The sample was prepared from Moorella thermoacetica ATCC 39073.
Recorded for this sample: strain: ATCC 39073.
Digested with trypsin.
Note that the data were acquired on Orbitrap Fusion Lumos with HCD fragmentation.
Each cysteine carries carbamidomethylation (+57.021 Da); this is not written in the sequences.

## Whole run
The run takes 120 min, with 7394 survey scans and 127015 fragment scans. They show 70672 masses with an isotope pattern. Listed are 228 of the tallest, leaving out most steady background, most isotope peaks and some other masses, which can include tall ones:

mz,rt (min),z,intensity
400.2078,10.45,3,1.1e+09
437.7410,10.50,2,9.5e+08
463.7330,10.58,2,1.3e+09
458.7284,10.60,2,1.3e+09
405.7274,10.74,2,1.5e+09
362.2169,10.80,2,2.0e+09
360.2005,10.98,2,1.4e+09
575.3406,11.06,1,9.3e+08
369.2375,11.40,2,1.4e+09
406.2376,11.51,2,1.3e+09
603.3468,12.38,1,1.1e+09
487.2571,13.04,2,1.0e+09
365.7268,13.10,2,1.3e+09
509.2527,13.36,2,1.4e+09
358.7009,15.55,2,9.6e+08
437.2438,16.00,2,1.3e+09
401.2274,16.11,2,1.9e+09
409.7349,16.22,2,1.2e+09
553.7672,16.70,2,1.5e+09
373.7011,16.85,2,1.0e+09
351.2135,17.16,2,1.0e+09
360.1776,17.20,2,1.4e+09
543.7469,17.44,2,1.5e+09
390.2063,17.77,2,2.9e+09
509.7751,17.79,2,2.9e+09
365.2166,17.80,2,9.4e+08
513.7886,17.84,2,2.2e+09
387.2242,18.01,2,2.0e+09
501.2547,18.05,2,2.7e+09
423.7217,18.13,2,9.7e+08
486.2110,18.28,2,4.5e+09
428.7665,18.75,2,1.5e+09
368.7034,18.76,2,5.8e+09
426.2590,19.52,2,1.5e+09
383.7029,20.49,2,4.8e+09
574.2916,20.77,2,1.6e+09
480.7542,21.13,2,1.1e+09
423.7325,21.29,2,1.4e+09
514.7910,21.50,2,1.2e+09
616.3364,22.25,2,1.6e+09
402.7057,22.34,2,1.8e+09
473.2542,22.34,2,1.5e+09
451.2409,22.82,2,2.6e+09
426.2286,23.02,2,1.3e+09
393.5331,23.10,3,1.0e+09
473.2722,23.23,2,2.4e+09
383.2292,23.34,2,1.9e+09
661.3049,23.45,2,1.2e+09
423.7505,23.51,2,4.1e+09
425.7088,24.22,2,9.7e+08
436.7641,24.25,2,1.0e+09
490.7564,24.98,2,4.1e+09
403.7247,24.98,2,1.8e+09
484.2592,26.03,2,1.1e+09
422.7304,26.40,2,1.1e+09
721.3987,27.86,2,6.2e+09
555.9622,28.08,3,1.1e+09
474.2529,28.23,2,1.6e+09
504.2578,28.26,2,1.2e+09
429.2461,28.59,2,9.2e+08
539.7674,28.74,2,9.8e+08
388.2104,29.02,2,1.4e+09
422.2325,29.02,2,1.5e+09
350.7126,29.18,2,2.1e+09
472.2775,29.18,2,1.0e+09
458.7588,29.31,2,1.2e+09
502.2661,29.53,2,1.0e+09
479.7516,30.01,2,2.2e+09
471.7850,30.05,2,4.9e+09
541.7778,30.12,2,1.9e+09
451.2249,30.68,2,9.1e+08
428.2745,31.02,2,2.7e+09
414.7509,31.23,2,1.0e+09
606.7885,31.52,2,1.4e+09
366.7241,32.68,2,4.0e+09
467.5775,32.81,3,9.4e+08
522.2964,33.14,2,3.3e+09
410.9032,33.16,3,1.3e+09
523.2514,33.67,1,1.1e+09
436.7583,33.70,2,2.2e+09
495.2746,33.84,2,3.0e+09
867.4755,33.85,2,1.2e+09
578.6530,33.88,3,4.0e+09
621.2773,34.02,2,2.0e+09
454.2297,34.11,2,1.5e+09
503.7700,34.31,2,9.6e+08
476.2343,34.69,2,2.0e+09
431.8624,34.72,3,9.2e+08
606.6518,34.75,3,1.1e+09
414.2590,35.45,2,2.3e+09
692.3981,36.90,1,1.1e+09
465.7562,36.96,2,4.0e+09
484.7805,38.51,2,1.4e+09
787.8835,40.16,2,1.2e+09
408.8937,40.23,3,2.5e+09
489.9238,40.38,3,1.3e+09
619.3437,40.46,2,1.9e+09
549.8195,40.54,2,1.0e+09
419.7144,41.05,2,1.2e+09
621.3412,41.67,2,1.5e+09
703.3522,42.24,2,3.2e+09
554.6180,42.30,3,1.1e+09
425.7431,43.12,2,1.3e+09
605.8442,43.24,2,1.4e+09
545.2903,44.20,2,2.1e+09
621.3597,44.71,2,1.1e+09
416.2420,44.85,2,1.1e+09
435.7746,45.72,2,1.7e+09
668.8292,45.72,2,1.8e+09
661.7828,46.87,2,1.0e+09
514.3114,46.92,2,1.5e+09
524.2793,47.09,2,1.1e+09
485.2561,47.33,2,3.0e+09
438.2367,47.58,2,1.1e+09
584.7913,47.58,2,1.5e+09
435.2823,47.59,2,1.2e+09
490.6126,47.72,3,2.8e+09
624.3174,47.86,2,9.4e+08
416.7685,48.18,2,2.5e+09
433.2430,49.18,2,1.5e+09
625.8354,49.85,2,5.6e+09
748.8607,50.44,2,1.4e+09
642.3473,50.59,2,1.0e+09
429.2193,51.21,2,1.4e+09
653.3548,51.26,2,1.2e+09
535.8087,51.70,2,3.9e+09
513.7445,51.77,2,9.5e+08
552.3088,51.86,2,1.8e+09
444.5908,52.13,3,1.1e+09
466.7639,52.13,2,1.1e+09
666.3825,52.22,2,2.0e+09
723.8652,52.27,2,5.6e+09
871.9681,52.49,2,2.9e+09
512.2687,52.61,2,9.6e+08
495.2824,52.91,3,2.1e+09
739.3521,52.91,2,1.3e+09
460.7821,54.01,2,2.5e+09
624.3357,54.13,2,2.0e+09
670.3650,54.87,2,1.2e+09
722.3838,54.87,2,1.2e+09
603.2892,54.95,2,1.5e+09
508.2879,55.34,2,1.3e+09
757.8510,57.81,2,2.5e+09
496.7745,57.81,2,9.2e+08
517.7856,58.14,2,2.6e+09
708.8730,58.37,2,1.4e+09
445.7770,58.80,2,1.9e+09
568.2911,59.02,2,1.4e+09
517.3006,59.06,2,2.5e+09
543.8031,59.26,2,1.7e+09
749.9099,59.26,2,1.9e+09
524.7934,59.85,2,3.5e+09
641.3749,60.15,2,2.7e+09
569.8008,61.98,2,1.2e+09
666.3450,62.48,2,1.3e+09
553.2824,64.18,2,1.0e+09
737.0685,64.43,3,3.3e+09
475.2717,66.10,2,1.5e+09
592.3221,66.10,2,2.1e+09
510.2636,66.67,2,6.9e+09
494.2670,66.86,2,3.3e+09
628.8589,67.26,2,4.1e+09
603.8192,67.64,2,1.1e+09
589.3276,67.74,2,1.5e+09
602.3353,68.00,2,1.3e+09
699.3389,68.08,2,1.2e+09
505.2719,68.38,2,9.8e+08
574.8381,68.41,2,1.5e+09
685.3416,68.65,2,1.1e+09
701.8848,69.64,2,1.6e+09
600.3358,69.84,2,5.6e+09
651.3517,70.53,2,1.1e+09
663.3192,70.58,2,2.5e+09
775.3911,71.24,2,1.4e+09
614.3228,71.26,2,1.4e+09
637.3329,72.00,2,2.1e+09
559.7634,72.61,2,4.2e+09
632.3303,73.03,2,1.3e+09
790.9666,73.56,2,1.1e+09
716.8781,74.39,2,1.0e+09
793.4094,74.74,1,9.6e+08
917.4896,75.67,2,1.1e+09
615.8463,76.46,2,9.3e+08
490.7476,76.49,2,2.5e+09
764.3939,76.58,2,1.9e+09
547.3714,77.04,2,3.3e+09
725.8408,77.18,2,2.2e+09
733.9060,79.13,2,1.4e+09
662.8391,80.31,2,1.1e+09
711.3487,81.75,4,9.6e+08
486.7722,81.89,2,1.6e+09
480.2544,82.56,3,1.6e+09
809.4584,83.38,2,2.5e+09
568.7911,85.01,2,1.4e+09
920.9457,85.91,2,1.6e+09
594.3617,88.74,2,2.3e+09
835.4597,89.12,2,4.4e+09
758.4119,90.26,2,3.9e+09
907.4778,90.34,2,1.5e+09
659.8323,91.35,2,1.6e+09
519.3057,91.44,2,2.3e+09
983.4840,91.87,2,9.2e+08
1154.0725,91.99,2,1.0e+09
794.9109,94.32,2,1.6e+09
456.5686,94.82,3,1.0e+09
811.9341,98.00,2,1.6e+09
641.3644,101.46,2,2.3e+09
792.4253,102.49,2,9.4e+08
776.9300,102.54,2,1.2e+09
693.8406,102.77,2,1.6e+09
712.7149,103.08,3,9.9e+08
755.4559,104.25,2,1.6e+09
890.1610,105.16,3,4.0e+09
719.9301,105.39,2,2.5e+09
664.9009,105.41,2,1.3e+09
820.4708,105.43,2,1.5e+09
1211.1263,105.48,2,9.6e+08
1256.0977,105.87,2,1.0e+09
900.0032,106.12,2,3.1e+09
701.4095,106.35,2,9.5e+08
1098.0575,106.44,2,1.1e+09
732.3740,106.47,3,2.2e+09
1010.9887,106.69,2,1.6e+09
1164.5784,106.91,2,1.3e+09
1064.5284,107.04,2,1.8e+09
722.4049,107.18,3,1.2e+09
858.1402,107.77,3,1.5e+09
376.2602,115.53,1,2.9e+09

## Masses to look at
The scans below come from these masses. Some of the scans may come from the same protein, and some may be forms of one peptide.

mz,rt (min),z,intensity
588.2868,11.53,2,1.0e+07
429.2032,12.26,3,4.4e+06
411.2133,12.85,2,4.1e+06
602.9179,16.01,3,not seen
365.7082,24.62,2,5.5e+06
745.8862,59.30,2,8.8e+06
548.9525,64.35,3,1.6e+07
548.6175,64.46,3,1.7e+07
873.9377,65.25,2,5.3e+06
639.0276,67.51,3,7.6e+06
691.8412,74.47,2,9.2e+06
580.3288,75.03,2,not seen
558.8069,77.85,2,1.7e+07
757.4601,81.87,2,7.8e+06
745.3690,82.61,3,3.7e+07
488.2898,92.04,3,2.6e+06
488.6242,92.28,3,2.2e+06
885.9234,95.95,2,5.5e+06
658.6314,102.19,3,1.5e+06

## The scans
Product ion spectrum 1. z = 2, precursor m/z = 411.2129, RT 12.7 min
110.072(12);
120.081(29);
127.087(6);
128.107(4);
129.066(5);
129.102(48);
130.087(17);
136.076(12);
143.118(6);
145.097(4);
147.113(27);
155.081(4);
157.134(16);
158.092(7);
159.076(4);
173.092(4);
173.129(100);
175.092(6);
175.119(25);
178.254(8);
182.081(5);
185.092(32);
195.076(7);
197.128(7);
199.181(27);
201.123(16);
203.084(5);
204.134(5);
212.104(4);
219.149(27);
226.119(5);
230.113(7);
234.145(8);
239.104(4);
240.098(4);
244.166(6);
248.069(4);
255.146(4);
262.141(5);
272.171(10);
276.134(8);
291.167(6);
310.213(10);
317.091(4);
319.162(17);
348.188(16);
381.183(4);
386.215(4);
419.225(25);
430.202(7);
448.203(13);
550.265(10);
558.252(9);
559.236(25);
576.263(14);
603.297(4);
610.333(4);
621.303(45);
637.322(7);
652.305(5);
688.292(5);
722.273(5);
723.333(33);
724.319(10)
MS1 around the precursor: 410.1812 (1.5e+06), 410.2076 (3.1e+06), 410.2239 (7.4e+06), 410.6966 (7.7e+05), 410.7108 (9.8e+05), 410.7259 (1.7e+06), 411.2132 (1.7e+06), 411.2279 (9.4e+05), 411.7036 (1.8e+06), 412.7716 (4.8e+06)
Likeliest peptide: SIAMAGGSK, probability 0.99
From: Xanthine dehydrogenase, molybdenum binding subunit apoprotein (Moth_1960, Q2RH31)
Annotation: {"y1 +K": 147.11, "y2 +S": 234.15, "y3 +G": 291.17, "y4 +G": 348.19, "y5 +A": 419.23, "y6 +M": 550.27, "y7 +A": 621.30, "b2 +SI": 201.12, "y1-H2O": 129.10, "y1-NH3": 130.09, "y7-H2O": 603.30, "a2": 173.13, "a3": 244.17}

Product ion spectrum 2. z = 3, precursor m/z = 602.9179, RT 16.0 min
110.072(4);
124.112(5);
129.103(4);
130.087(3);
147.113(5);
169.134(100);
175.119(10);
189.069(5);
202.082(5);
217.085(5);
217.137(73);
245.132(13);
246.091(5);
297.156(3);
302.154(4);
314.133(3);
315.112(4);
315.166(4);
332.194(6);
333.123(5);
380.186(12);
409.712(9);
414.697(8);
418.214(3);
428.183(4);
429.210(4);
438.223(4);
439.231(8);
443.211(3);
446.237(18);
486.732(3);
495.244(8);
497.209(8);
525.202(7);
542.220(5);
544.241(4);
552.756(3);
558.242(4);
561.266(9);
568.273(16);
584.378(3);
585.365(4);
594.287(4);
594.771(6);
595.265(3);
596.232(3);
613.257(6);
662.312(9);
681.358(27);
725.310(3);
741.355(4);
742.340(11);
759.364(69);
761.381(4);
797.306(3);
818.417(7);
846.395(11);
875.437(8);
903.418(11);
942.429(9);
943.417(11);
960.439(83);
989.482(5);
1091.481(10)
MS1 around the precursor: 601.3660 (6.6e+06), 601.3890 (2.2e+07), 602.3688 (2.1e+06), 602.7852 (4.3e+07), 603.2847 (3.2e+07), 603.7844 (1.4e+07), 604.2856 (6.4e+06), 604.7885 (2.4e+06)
Likeliest peptide: none found
Part of the spectrum fits: TDNGHLETYR, charge 2, m/z 603.28; its peaks: y1 175.12, y3 439.23, b5 525.20, y4 568.27, y5 681.36, y6 818.42, y7 875.44, y8 989.48

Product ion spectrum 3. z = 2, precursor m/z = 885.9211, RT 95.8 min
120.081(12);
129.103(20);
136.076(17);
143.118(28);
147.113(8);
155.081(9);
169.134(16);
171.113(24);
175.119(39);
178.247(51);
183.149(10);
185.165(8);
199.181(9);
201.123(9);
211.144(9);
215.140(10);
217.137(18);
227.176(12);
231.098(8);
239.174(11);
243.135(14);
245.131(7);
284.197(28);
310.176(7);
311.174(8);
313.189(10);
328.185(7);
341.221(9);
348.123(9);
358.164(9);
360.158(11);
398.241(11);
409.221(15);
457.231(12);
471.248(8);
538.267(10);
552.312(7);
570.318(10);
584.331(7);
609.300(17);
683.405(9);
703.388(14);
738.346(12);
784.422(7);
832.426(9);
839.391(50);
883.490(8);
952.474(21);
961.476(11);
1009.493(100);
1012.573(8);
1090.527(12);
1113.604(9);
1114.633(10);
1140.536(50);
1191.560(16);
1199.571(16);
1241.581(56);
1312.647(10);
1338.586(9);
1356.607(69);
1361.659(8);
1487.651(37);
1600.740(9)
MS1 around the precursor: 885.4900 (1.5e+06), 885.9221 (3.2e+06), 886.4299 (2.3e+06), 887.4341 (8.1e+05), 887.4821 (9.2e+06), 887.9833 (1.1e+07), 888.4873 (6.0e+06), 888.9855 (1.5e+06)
Likeliest peptide: GILMDTMGLTEAEAYR, probability 0.99
From: Stage 0 sporulation protein A homolog (Moth_1295, Q2RIY0)
Annotation: {"y1 +R": 175.12, "y3 +AY": 409.22, "y4 +E": 538.27, "y5 +A": 609.30, "y6 +E": 738.35, "y7 +T": 839.39, "y8 +L": 952.47, "y9 +G": 1009.49, "y10 +M": 1140.54, "y11 +T": 1241.58, "y12 +D": 1356.61, "y13 +M": 1487.65, "y14 +L": 1600.74, "b2 +GI": 171.11, "b3 +L": 284.20, "y12-H2O": 1338.59, "a2": 143.12, "internal IL-CO": 199.18, "internal LT": 215.14, "internal LM-CO": 217.14, "internal IL": 227.18, "internal TE": 231.10, "internal LM": 245.13, "internal MDT": 348.12, "internal LMD": 360.16, "immonium Y": 136.08}

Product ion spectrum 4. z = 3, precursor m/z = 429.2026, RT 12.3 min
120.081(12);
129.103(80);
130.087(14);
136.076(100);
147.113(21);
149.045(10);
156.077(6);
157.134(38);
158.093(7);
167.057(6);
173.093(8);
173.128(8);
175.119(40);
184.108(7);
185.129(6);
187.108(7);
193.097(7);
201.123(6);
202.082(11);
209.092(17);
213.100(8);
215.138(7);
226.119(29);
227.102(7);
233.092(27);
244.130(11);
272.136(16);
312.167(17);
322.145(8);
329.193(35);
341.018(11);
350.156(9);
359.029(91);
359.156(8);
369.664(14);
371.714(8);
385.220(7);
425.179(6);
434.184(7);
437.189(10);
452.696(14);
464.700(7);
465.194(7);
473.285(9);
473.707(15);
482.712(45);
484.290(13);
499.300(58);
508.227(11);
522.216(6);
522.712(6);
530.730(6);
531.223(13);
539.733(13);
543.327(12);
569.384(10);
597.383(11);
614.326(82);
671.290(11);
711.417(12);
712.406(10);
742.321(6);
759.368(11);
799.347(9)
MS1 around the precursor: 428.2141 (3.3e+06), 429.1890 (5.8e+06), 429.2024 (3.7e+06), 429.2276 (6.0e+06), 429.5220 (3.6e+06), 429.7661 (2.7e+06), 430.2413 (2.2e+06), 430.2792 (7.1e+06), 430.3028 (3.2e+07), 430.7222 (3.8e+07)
Likeliest peptide: AISNTGAYASHGH, probability 0.98
From: Xanthine dehydrogenase, molybdenum binding subunit apoprotein (Moth_1960, Q2RH31)
Annotation: {"y1 +H": 156.08, "y2 +G": 213.10, "y3 +H": 350.16, "y4 +S": 437.19, "y5 +A": 508.23, "y6 +Y": 671.29, "y7 +A": 742.32, "y8 +G": 799.35, "b2 +AI": 185.13, "a2": 157.13, "immonium Y": 136.08}

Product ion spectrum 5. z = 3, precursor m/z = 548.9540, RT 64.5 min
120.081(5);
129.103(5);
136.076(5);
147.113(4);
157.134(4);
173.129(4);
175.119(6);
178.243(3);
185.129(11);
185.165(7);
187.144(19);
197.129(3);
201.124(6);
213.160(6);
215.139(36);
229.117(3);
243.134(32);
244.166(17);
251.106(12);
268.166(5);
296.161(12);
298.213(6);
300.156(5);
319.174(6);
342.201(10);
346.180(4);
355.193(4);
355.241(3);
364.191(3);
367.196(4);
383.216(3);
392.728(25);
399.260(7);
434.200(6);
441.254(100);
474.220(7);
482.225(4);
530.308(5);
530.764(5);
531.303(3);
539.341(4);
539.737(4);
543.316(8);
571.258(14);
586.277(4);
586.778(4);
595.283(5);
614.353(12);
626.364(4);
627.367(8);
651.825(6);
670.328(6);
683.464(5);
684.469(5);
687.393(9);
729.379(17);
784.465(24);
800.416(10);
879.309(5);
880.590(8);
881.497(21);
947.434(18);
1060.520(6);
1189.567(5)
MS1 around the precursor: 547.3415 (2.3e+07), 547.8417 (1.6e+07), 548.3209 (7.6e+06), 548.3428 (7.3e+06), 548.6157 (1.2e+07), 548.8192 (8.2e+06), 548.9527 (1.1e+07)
Likeliest peptide: IEVLEIYNVHDSGR as its M+1 isotope, probability 0.99
From: Xanthine dehydrogenase, molybdenum binding subunit apoprotein (Moth_1960, Q2RH31)
Annotation: {"y1 +R": 175.12, "y3 +SG": 319.17, "y4 +D": 434.20, "y5 +H": 571.26, "y6 +V": 670.33, "y8 +YN": 947.43, "y8++": 474.22, "y9 +I": 1060.52, "y9++": 530.76, "y10 +E": 1189.57, "y10++": 595.28, "y11++ +L": 651.83, "b2 +IE": 243.13, "b3 +V": 342.20, "y10-H2O++": 586.28, "y10-NH3++": 586.78, "a2": 215.14, "immonium Y": 136.08}

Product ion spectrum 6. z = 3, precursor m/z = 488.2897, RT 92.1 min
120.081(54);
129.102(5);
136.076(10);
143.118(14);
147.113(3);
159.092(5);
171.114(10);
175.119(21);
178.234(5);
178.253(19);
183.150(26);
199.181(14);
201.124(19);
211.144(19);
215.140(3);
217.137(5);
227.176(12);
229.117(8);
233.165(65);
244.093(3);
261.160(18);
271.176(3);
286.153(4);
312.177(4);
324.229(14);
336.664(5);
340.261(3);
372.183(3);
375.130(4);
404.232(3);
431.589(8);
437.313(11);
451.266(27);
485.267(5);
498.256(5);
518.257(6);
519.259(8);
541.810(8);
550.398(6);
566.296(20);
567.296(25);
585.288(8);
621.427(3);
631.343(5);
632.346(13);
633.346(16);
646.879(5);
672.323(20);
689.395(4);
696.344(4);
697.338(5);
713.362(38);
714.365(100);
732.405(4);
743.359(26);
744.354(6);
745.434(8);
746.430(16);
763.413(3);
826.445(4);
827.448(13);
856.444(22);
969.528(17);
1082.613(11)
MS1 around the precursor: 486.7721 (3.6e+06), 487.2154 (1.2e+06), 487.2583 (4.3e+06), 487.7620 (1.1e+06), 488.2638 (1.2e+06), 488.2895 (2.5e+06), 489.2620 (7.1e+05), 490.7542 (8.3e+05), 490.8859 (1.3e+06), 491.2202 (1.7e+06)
Likeliest peptide: VAPIILLASSWHR, probability 0.99
From: Stage 0 sporulation protein A homolog (Moth_1295, Q2RIY0)
Annotation: {"y1 +R": 175.12, "y2 +H": 312.18, "y3 +W": 498.26, "y4 +S": 585.29, "y5 +S": 672.32, "y5++": 336.66, "y6 +A": 743.36, "y6++": 372.18, "y7 +L": 856.44, "y8 +L": 969.53, "y8++": 485.27, "y9 +I": 1082.61, "y9++": 541.81, "y11++ +PI": 646.88, "y11+++": 431.59, "b2 +VA": 171.11, "a2": 143.12, "internal PII": 324.23, "internal IIL": 340.26, "internal PIIL": 437.31, "internal PIILL": 550.40, "immonium W": 159.09}

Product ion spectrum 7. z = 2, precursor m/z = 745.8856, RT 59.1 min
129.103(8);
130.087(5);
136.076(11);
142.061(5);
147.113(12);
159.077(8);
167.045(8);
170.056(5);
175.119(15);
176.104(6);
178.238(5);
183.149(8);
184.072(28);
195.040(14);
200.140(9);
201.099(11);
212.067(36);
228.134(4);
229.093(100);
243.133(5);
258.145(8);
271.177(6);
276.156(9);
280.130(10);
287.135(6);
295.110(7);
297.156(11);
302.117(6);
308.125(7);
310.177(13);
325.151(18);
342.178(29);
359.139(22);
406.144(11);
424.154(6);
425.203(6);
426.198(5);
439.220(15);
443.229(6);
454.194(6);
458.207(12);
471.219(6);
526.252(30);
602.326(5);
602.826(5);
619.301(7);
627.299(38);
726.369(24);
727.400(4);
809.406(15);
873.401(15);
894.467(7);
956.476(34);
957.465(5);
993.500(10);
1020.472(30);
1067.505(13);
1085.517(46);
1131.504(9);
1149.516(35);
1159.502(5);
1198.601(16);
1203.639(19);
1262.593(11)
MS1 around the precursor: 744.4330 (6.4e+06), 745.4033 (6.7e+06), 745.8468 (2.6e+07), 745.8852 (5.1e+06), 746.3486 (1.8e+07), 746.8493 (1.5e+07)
Likeliest peptide: TGQPLNNNLLDYK as its M+1 isotope, probability 0.85
From: Xanthine dehydrogenase, molybdenum binding subunit apoprotein (Moth_1960, Q2RH31)
Annotation: {"y1 +K": 147.11, "y2 +Y": 310.18, "y3 +D": 425.20, "y8": 993.50, "y10 +PL": 1203.64, "y10++": 602.33, "b2 +TG": 159.08, "b3 +Q": 287.14, "y1-H2O": 129.10, "y1-NH3": 130.09, "immonium Y": 136.08, "y10++ isotope": 602.83}

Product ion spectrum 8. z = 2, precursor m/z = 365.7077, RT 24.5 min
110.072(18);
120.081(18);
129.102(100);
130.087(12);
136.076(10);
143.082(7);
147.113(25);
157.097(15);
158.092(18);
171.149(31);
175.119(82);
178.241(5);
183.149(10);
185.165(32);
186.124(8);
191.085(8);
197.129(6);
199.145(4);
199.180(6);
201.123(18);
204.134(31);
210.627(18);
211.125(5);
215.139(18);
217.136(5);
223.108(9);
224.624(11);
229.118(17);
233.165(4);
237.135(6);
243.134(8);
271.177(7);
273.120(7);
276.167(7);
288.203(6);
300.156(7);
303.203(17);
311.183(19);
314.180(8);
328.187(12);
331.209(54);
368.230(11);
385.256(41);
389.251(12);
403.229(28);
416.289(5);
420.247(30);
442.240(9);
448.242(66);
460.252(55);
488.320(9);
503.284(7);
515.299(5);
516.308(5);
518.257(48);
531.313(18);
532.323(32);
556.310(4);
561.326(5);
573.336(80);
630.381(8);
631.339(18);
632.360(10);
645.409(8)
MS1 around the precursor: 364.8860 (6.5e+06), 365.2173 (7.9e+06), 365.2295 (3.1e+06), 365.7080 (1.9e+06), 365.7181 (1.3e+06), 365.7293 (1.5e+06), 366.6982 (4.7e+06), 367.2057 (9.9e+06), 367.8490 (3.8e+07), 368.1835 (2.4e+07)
Likeliest peptide: VEAQGVK, probability 0.70
From: Uncharacterized protein (MOTE_03020, A0A1J5NR38, Neomoorella thermoacetica), if the peptide is right
Annotation: {"y1 +K": 147.11, "y3 +GV": 303.20, "y6 +EAQ": 631.34, "b2 +VE": 229.12, "b3 +A": 300.16, "y1-H2O": 129.10, "y1-NH3": 130.09, "a2": 201.12}
Probably co-isolated: RPGHIFPLR, charge 3, m/z 364.89; its peaks: y1 175.12, y2 288.20, b3 311.18, y3 385.26, b4 448.24, y4 532.32, b5 561.33, y5 645.41

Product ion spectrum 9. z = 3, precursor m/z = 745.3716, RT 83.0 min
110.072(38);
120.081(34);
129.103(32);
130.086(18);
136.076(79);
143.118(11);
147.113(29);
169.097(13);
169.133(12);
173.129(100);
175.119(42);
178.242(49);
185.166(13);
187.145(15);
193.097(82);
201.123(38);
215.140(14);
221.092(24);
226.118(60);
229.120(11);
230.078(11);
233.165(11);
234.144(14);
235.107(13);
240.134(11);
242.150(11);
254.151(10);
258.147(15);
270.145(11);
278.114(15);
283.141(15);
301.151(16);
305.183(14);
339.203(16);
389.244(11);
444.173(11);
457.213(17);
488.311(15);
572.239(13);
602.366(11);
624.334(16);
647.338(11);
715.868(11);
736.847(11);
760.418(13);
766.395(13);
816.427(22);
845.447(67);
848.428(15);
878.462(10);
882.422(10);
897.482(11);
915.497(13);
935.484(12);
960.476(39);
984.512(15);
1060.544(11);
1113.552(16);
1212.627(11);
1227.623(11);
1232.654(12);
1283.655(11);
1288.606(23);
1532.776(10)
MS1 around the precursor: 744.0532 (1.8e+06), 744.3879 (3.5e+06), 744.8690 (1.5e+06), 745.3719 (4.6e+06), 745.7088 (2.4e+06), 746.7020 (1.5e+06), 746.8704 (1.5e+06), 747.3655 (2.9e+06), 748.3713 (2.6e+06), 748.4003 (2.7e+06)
Likeliest peptide: GYGSPQITFAVESHLDNIASK, probability 0.90
From: Xanthine dehydrogenase, molybdenum binding subunit apoprotein (Moth_1960, Q2RH31)
Annotation: {"y1 +K": 147.11, "y2 +S": 234.14, "y3 +A": 305.18, "y6 +DNI": 647.34, "y7 +L": 760.42, "y8 +H": 897.48, "y9 +S": 984.51, "y10 +E": 1113.55, "y11 +V": 1212.63, "y12 +A": 1283.66, "y13++ +F": 715.87, "y14++ +T": 766.40, "y17++ +PQI": 935.48, "b2 +GY": 221.09, "b3 +G": 278.11, "y1-H2O": 129.10, "y1-NH3": 130.09, "y4-NH3++": 201.12, "y5-NH3++": 258.15, "y16-NH3++": 878.46, "b6-H2O": 572.24, "a2": 193.10, "internal PQI": 339.20, "immonium H": 110.07, "immonium F": 120.08, "immonium Y": 136.08}

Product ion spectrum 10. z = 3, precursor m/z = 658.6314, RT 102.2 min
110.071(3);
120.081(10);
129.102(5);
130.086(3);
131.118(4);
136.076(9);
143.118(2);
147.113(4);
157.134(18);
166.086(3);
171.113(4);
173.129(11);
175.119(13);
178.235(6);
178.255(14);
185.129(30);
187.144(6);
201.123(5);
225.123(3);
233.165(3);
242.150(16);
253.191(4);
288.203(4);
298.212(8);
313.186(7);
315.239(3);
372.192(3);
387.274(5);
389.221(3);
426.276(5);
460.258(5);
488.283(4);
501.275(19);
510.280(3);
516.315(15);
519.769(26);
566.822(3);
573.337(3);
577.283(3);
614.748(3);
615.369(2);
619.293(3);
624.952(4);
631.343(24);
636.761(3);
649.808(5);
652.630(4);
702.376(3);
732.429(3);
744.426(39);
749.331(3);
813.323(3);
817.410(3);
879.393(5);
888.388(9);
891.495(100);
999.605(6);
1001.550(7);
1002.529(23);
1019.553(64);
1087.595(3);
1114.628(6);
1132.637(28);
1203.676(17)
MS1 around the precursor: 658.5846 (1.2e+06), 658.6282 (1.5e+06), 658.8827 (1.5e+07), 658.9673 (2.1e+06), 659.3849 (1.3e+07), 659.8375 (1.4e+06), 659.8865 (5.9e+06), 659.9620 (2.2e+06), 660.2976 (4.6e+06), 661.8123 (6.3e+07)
Likeliest peptide: unidentified
Part of the spectrum fits: IAIQFLDEVIR, charge 2, m/z 658.88; its peaks: y1 175.12, b2 185.13, y2 288.20, b3 298.21, y3 387.27, y4 516.32, b5 573.34, y5 631.34, y6 744.43, y7 891.50, y8 1019.55, y9 1132.64, y10 1203.68

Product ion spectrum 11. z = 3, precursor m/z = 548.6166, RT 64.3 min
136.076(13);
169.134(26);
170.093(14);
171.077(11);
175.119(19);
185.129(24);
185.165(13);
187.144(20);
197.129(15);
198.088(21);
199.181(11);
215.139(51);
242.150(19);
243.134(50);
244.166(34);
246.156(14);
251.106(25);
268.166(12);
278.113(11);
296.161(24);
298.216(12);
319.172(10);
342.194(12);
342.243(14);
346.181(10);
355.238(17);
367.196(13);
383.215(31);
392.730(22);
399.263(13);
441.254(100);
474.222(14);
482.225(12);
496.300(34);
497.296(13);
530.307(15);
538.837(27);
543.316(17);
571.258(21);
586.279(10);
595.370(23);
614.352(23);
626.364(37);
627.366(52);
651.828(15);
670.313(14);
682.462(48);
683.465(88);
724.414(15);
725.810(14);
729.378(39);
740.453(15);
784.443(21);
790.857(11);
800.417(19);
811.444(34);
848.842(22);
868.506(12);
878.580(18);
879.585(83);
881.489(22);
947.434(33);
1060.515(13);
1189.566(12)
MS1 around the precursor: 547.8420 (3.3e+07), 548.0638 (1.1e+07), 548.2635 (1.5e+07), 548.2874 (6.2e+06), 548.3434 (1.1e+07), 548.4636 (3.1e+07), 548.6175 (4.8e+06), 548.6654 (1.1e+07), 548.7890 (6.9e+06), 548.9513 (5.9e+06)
Likeliest peptide: IEVLEIYNVHDSGR, probability 0.99
From: Xanthine dehydrogenase, molybdenum binding subunit apoprotein (Moth_1960, Q2RH31)
Annotation: {"y1 +R": 175.12, "y3 +SG": 319.17, "y5 +HD": 571.26, "y8 +YNV": 947.43, "y8++": 474.22, "y9 +I": 1060.52, "y10 +E": 1189.57, "y11++ +L": 651.83, "b2 +IE": 243.13, "y10-H2O++": 586.28, "a2": 215.14, "immonium Y": 136.08}
Probably co-isolated: IQYSHYGRPDYAEMDVSEVIHAR, charge 5, m/z 548.06; its peaks: b2 242.15, y2 246.16, y3 383.22, y4 496.30, y5 595.37, y6 724.41, y7 811.44

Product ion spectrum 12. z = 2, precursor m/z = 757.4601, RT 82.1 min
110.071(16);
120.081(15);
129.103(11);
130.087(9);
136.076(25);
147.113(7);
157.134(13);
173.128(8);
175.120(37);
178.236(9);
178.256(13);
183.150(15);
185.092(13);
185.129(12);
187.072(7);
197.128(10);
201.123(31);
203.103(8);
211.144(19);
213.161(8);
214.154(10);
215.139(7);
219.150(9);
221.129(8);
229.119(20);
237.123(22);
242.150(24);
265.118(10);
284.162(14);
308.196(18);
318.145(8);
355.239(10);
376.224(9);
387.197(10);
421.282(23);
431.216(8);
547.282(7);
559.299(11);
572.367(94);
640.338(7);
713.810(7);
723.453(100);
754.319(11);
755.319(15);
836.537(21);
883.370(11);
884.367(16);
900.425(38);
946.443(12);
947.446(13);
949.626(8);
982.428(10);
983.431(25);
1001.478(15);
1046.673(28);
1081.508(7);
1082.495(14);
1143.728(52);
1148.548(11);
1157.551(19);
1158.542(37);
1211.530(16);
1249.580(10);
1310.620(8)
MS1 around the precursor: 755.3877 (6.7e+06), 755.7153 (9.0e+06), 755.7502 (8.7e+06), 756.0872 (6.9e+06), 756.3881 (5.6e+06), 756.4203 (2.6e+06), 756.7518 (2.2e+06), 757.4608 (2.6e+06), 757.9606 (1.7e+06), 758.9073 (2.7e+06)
Likeliest peptide: ALGEPPIIPVAPAIR, probability 0.99
From: Xanthine dehydrogenase, molybdenum binding subunit apoprotein (Moth_1960, Q2RH31)
Annotation: {"y1 +R": 175.12, "y7": 723.45, "y8 +I": 836.54, "y9 +I": 949.63, "y10 +P": 1046.67, "y11 +P": 1143.73, "y11++": 572.37, "b2 +AL": 185.13, "b3 +G": 242.15, "a2": 157.13, "a3": 214.15, "internal PPI": 308.20, "internal PPII": 421.28}

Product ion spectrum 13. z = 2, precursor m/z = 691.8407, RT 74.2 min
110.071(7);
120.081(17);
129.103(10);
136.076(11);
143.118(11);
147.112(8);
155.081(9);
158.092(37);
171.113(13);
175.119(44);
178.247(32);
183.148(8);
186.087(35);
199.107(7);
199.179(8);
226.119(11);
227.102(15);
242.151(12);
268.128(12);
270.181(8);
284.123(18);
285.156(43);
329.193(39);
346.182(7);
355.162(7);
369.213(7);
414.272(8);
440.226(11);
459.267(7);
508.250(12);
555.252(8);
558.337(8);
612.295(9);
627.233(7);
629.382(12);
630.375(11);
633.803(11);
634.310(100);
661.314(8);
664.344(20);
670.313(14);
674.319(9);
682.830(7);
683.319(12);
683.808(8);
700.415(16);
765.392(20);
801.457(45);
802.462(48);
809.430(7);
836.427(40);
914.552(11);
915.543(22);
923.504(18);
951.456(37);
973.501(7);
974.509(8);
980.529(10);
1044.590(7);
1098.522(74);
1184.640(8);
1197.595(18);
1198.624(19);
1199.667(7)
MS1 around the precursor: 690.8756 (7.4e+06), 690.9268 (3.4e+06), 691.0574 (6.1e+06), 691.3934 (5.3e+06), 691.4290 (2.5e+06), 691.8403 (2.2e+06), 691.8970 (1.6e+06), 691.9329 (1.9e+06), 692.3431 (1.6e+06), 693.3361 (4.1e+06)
Likeliest peptide: NAVFDATGVAFDR, probability 0.99
From: Xanthine dehydrogenase, molybdenum binding subunit apoprotein (Moth_1960, Q2RH31)
Annotation: {"y1 +R": 175.12, "y4 +AFD": 508.25, "y6 +GV": 664.34, "y7 +T": 765.39, "y8 +A": 836.43, "y9 +D": 951.46, "y10 +F": 1098.52, "y11 +V": 1197.60, "b2 +NA": 186.09, "b3 +V": 285.16, "b3-NH3": 268.13, "a2": 158.09, "precursor-H2O++": 682.83, "precursor-NH3++": 683.32, "immonium F": 120.08}

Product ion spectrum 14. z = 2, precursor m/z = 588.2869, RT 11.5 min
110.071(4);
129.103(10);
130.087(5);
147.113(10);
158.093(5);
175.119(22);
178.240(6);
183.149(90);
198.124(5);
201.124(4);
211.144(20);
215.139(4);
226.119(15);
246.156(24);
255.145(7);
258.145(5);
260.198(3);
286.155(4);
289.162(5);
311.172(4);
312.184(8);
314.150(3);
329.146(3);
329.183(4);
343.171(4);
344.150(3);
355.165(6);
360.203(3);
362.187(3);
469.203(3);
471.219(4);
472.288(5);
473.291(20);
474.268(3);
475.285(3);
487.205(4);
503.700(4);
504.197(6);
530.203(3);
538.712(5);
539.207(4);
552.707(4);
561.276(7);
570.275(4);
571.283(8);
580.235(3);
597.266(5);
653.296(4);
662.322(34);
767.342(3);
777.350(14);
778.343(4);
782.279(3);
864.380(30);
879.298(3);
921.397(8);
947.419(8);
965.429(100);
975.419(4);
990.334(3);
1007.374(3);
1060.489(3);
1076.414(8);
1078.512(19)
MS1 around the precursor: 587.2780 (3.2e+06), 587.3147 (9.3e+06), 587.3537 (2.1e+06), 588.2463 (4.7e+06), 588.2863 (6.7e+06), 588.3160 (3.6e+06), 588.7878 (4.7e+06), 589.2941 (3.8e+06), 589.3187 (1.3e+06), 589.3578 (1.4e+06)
Likeliest peptide: PITSDTSNNAR, probability 0.99
From: Xanthine dehydrogenase, molybdenum binding subunit apoprotein (Moth_1960, Q2RH31)
Annotation: {"y1 +R": 175.12, "y2 +A": 246.16, "y3 +N": 360.20, "y5 +SN": 561.28, "y6 +T": 662.32, "y7 +D": 777.35, "y8 +S": 864.38, "y9 +T": 965.43, "y10 +I": 1078.51, "b2 +PI": 211.14, "y1-NH3": 158.09, "y3-NH3": 343.17, "y9-H2O": 947.42, "a2": 183.15, "internal IT": 215.14}

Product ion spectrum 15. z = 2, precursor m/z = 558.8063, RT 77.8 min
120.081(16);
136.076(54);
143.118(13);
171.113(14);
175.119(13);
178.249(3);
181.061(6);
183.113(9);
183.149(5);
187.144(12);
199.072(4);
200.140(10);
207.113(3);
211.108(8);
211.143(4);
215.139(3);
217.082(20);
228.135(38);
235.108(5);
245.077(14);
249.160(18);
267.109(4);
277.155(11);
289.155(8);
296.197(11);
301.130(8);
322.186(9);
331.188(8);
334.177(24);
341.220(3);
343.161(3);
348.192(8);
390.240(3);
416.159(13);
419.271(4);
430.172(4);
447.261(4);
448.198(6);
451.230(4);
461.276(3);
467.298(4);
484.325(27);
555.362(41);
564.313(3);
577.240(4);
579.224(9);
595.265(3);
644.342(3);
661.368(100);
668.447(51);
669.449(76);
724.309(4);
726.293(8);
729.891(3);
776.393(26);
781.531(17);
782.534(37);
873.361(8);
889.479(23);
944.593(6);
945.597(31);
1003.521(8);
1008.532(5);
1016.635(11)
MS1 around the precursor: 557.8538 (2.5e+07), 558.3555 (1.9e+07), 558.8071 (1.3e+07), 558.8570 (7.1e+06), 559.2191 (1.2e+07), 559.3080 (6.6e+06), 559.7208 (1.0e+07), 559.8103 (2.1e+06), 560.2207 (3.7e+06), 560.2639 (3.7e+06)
Likeliest peptide: LNIDPIEFR, probability 0.99
From: Xanthine dehydrogenase, molybdenum binding subunit apoprotein (Moth_1960, Q2RH31)
Annotation: {"y1 +R": 175.12, "y2 +F": 322.19, "y3 +E": 451.23, "y4 +I": 564.31, "y5 +P": 661.37, "y5++": 331.19, "y6 +D": 776.39, "y7 +I": 889.48, "y8 +N": 1003.52, "b2 +LN": 228.14, "b3 +I": 341.22, "y5-NH3": 644.34, "b2-NH3": 211.11, "a2": 200.14, "internal NID": 343.16, "immonium F": 120.08}
Probably co-isolated: VAYLLAPIVR, charge 2, m/z 557.85; its peaks: b2 171.11, b3 334.18, b4 447.26, y4 484.33, y5 555.36, y6 668.45, y7 781.53, y8 944.59

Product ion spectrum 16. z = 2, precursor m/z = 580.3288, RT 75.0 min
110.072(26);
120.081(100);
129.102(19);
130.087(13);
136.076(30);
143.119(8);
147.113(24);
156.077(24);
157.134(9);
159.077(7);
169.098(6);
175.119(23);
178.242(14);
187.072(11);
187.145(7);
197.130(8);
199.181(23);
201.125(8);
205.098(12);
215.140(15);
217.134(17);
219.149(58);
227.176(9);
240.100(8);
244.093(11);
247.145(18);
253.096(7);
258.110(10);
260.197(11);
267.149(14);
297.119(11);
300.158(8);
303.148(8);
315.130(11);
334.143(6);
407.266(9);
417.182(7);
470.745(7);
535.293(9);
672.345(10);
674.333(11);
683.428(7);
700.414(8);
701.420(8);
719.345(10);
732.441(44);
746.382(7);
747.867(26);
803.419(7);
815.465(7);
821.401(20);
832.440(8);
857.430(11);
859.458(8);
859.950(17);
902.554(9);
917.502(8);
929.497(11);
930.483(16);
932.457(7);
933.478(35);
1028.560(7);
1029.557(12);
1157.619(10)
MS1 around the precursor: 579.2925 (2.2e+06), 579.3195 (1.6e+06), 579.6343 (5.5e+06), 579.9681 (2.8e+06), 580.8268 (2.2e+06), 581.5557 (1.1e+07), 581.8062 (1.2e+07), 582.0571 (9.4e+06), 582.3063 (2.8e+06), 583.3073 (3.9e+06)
Likeliest peptide: EQGLPVTIFR, probability 0.90
From: NAD-dependent epimerase/dehydratase (Moth_1589, Q2RI44)
Annotation: {"y1 +R": 175.12, "y6": 732.44, "y8 +GL": 902.55, "b2 +EQ": 258.11, "b3 +G": 315.13, "b2-H2O": 240.10, "b3-H2O": 297.12, "immonium F": 120.08}

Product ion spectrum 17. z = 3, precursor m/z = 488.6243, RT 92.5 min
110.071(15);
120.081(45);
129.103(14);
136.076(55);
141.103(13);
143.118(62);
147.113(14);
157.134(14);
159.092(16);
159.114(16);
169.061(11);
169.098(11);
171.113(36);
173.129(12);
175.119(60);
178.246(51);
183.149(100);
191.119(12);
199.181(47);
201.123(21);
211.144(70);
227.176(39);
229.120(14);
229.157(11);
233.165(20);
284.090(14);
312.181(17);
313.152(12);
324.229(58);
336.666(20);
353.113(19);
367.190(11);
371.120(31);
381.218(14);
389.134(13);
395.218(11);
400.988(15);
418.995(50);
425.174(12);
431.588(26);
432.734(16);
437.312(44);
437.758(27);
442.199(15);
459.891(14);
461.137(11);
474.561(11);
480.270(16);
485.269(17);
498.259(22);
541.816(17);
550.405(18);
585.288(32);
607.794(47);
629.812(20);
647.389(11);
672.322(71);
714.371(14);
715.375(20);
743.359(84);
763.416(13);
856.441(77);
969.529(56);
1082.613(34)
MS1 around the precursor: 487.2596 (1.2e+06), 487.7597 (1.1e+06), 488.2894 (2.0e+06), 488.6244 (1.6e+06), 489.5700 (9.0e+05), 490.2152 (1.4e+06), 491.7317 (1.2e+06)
Likeliest peptide: VAPIILLASSWHR as its M+1 isotope, probability 0.99
From: Stage 0 sporulation protein A homolog (Moth_1295, Q2RIY0)
Annotation: {"y1 +R": 175.12, "y2 +H": 312.18, "y3 +W": 498.26, "y4 +S": 585.29, "y5 +S": 672.32, "y5++": 336.67, "y6 +A": 743.36, "y7 +L": 856.44, "y8 +L": 969.53, "y8++": 485.27, "y9 +I": 1082.61, "y9++": 541.82, "y11+++ +PI": 431.59, "b2 +VA": 171.11, "a2": 143.12, "internal PII": 324.23, "internal PIIL": 437.31, "immonium H": 110.07, "immonium W": 159.09}

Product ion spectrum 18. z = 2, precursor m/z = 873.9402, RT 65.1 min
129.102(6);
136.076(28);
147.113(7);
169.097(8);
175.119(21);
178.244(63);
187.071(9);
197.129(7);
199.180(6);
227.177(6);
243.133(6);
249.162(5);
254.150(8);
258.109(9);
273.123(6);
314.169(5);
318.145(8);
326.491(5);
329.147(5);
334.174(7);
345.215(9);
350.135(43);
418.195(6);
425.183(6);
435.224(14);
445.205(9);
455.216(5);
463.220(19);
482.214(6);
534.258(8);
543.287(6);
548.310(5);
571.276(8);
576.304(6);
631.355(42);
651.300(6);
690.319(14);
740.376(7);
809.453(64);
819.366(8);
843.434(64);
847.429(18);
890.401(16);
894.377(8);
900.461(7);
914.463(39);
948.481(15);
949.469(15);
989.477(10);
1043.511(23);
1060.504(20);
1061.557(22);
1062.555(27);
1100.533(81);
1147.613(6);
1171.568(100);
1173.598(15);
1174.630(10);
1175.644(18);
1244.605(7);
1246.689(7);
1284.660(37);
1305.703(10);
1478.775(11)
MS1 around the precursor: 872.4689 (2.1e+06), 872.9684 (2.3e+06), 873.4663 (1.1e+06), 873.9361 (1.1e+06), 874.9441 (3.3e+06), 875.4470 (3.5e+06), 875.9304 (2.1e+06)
Likeliest peptide: EGYLIAGEAPDGSQALR, probability 0.99
From: Stage 0 sporulation protein A homolog (Moth_1295, Q2RIY0)
Annotation: {"y1 +R": 175.12, "y6": 631.36, "y8 +PD": 843.43, "y9 +A": 914.46, "y10 +E": 1043.51, "y11 +G": 1100.53, "y12 +A": 1171.57, "y13 +I": 1284.66, "b2 +EG": 187.07, "b3 +Y": 350.14, "b4 +L": 463.22, "b5 +I": 576.30, "b4-H2O": 445.21, "a4": 435.22, "a5": 548.31, "internal AP": 169.10, "internal LI-CO": 199.18, "internal LI": 227.18, "internal AGE": 258.11, "internal AGEA": 329.15, "internal GYL": 334.17, "immonium Y": 136.08}

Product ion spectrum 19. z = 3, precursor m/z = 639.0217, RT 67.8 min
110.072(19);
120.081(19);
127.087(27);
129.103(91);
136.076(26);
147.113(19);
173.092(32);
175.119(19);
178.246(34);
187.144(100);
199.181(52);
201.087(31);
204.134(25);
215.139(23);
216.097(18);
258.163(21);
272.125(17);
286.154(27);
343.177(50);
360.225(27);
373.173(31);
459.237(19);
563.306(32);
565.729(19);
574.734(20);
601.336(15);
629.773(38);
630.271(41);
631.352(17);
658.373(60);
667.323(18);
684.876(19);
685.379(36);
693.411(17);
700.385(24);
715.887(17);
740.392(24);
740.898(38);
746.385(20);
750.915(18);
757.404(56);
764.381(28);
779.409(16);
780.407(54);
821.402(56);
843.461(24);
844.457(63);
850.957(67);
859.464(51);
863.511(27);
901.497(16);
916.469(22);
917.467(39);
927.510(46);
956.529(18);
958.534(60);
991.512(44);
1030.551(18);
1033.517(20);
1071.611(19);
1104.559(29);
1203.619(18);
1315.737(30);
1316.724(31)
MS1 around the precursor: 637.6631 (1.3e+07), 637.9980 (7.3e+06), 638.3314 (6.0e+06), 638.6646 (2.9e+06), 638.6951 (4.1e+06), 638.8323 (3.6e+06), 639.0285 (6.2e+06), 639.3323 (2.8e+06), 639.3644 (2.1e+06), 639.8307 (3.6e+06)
Likeliest peptide: TIAEAIIVAHELQQGGHK, probability 0.90
From: Stage 0 sporulation protein A homolog (Moth_1295, Q2RIY0)
Annotation: {"y1 +K": 147.11, "y9": 1033.52, "y10 +A": 1104.56, "y11 +V": 1203.62, "y12 +I": 1316.72, "y14++ +AI": 750.92, "y16++ +AE": 850.96, "b2 +TI": 215.14, "b12++": 631.35, "y1-H2O": 129.10, "b15-NH3++": 779.41, "a2": 187.14, "immonium H": 110.07}
Probably co-isolated: ILKEDPFIVLDRDGVGK, charge 3, m/z 638.69; its peaks: y2 204.13, y4 360.23, b7 843.46, y8 859.46, y9 958.53, y10 1071.61, y12 1315.74

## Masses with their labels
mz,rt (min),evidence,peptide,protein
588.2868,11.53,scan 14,PITSDTSNNAR,"Xanthine dehydrogenase, molybdenum binding subunit apoprotein (Q2RH31)"
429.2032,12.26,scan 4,AISNTGAYASHGH,"Xanthine dehydrogenase, molybdenum binding subunit apoprotein (Q2RH31)"
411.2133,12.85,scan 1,SIAMAGGSK,"Xanthine dehydrogenase, molybdenum binding subunit apoprotein (Q2RH31)"
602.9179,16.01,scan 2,not assigned,-
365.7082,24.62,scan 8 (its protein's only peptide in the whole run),VEAQGVK (uncertain),"Uncharacterized protein (A0A1J5NR38), if the peptide is right (rests on one peptide)"
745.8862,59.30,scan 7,TGQPLNNNLLDYK as its M+1 isotope,"Xanthine dehydrogenase, molybdenum binding subunit apoprotein (Q2RH31)"
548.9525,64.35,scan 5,IEVLEIYNVHDSGR as its M+1 isotope,"Xanthine dehydrogenase, molybdenum binding subunit apoprotein (Q2RH31)"
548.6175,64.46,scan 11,IEVLEIYNVHDSGR,"Xanthine dehydrogenase, molybdenum binding subunit apoprotein (Q2RH31)"
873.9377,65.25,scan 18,EGYLIAGEAPDGSQALR,Stage 0 sporulation protein A homolog (Q2RIY0)
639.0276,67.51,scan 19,TIAEAIIVAHELQQGGHK,Stage 0 sporulation protein A homolog (Q2RIY0)
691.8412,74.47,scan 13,NAVFDATGVAFDR,"Xanthine dehydrogenase, molybdenum binding subunit apoprotein (Q2RH31)"
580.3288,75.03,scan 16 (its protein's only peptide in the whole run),EQGLPVTIFR,NAD-dependent epimerase/dehydratase (Q2RI44) (rests on one peptide)
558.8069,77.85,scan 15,LNIDPIEFR,"Xanthine dehydrogenase, molybdenum binding subunit apoprotein (Q2RH31)"
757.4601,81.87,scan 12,ALGEPPIIPVAPAIR,"Xanthine dehydrogenase, molybdenum binding subunit apoprotein (Q2RH31)"
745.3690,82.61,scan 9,GYGSPQITFAVESHLDNIASK,"Xanthine dehydrogenase, molybdenum binding subunit apoprotein (Q2RH31)"
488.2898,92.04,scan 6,VAPIILLASSWHR,Stage 0 sporulation protein A homolog (Q2RIY0)
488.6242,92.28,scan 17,VAPIILLASSWHR as its M+1 isotope,Stage 0 sporulation protein A homolog (Q2RIY0)
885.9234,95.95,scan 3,GILMDTMGLTEAEAYR,Stage 0 sporulation protein A homolog (Q2RIY0)
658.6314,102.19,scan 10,not assigned,-

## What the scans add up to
- Scans 1, 4, 5, 7, 9, 11, 12, 13, 14 and 15: 9 peptides of Xanthine dehydrogenase, molybdenum binding subunit apoprotein (Moth_1960, Q2RH31). These scans cover residues 313-334, 363-392, 600-610, 632-645, 678-690 and 718-745 of its 763 residues.
- Scans 3, 6, 17, 18 and 19: 4 peptides of Stage 0 sporulation protein A homolog (Moth_1295, Q2RIY0). These scans cover residues 26-42, 75-87, 150-165 and 180-197 of its 208 residues.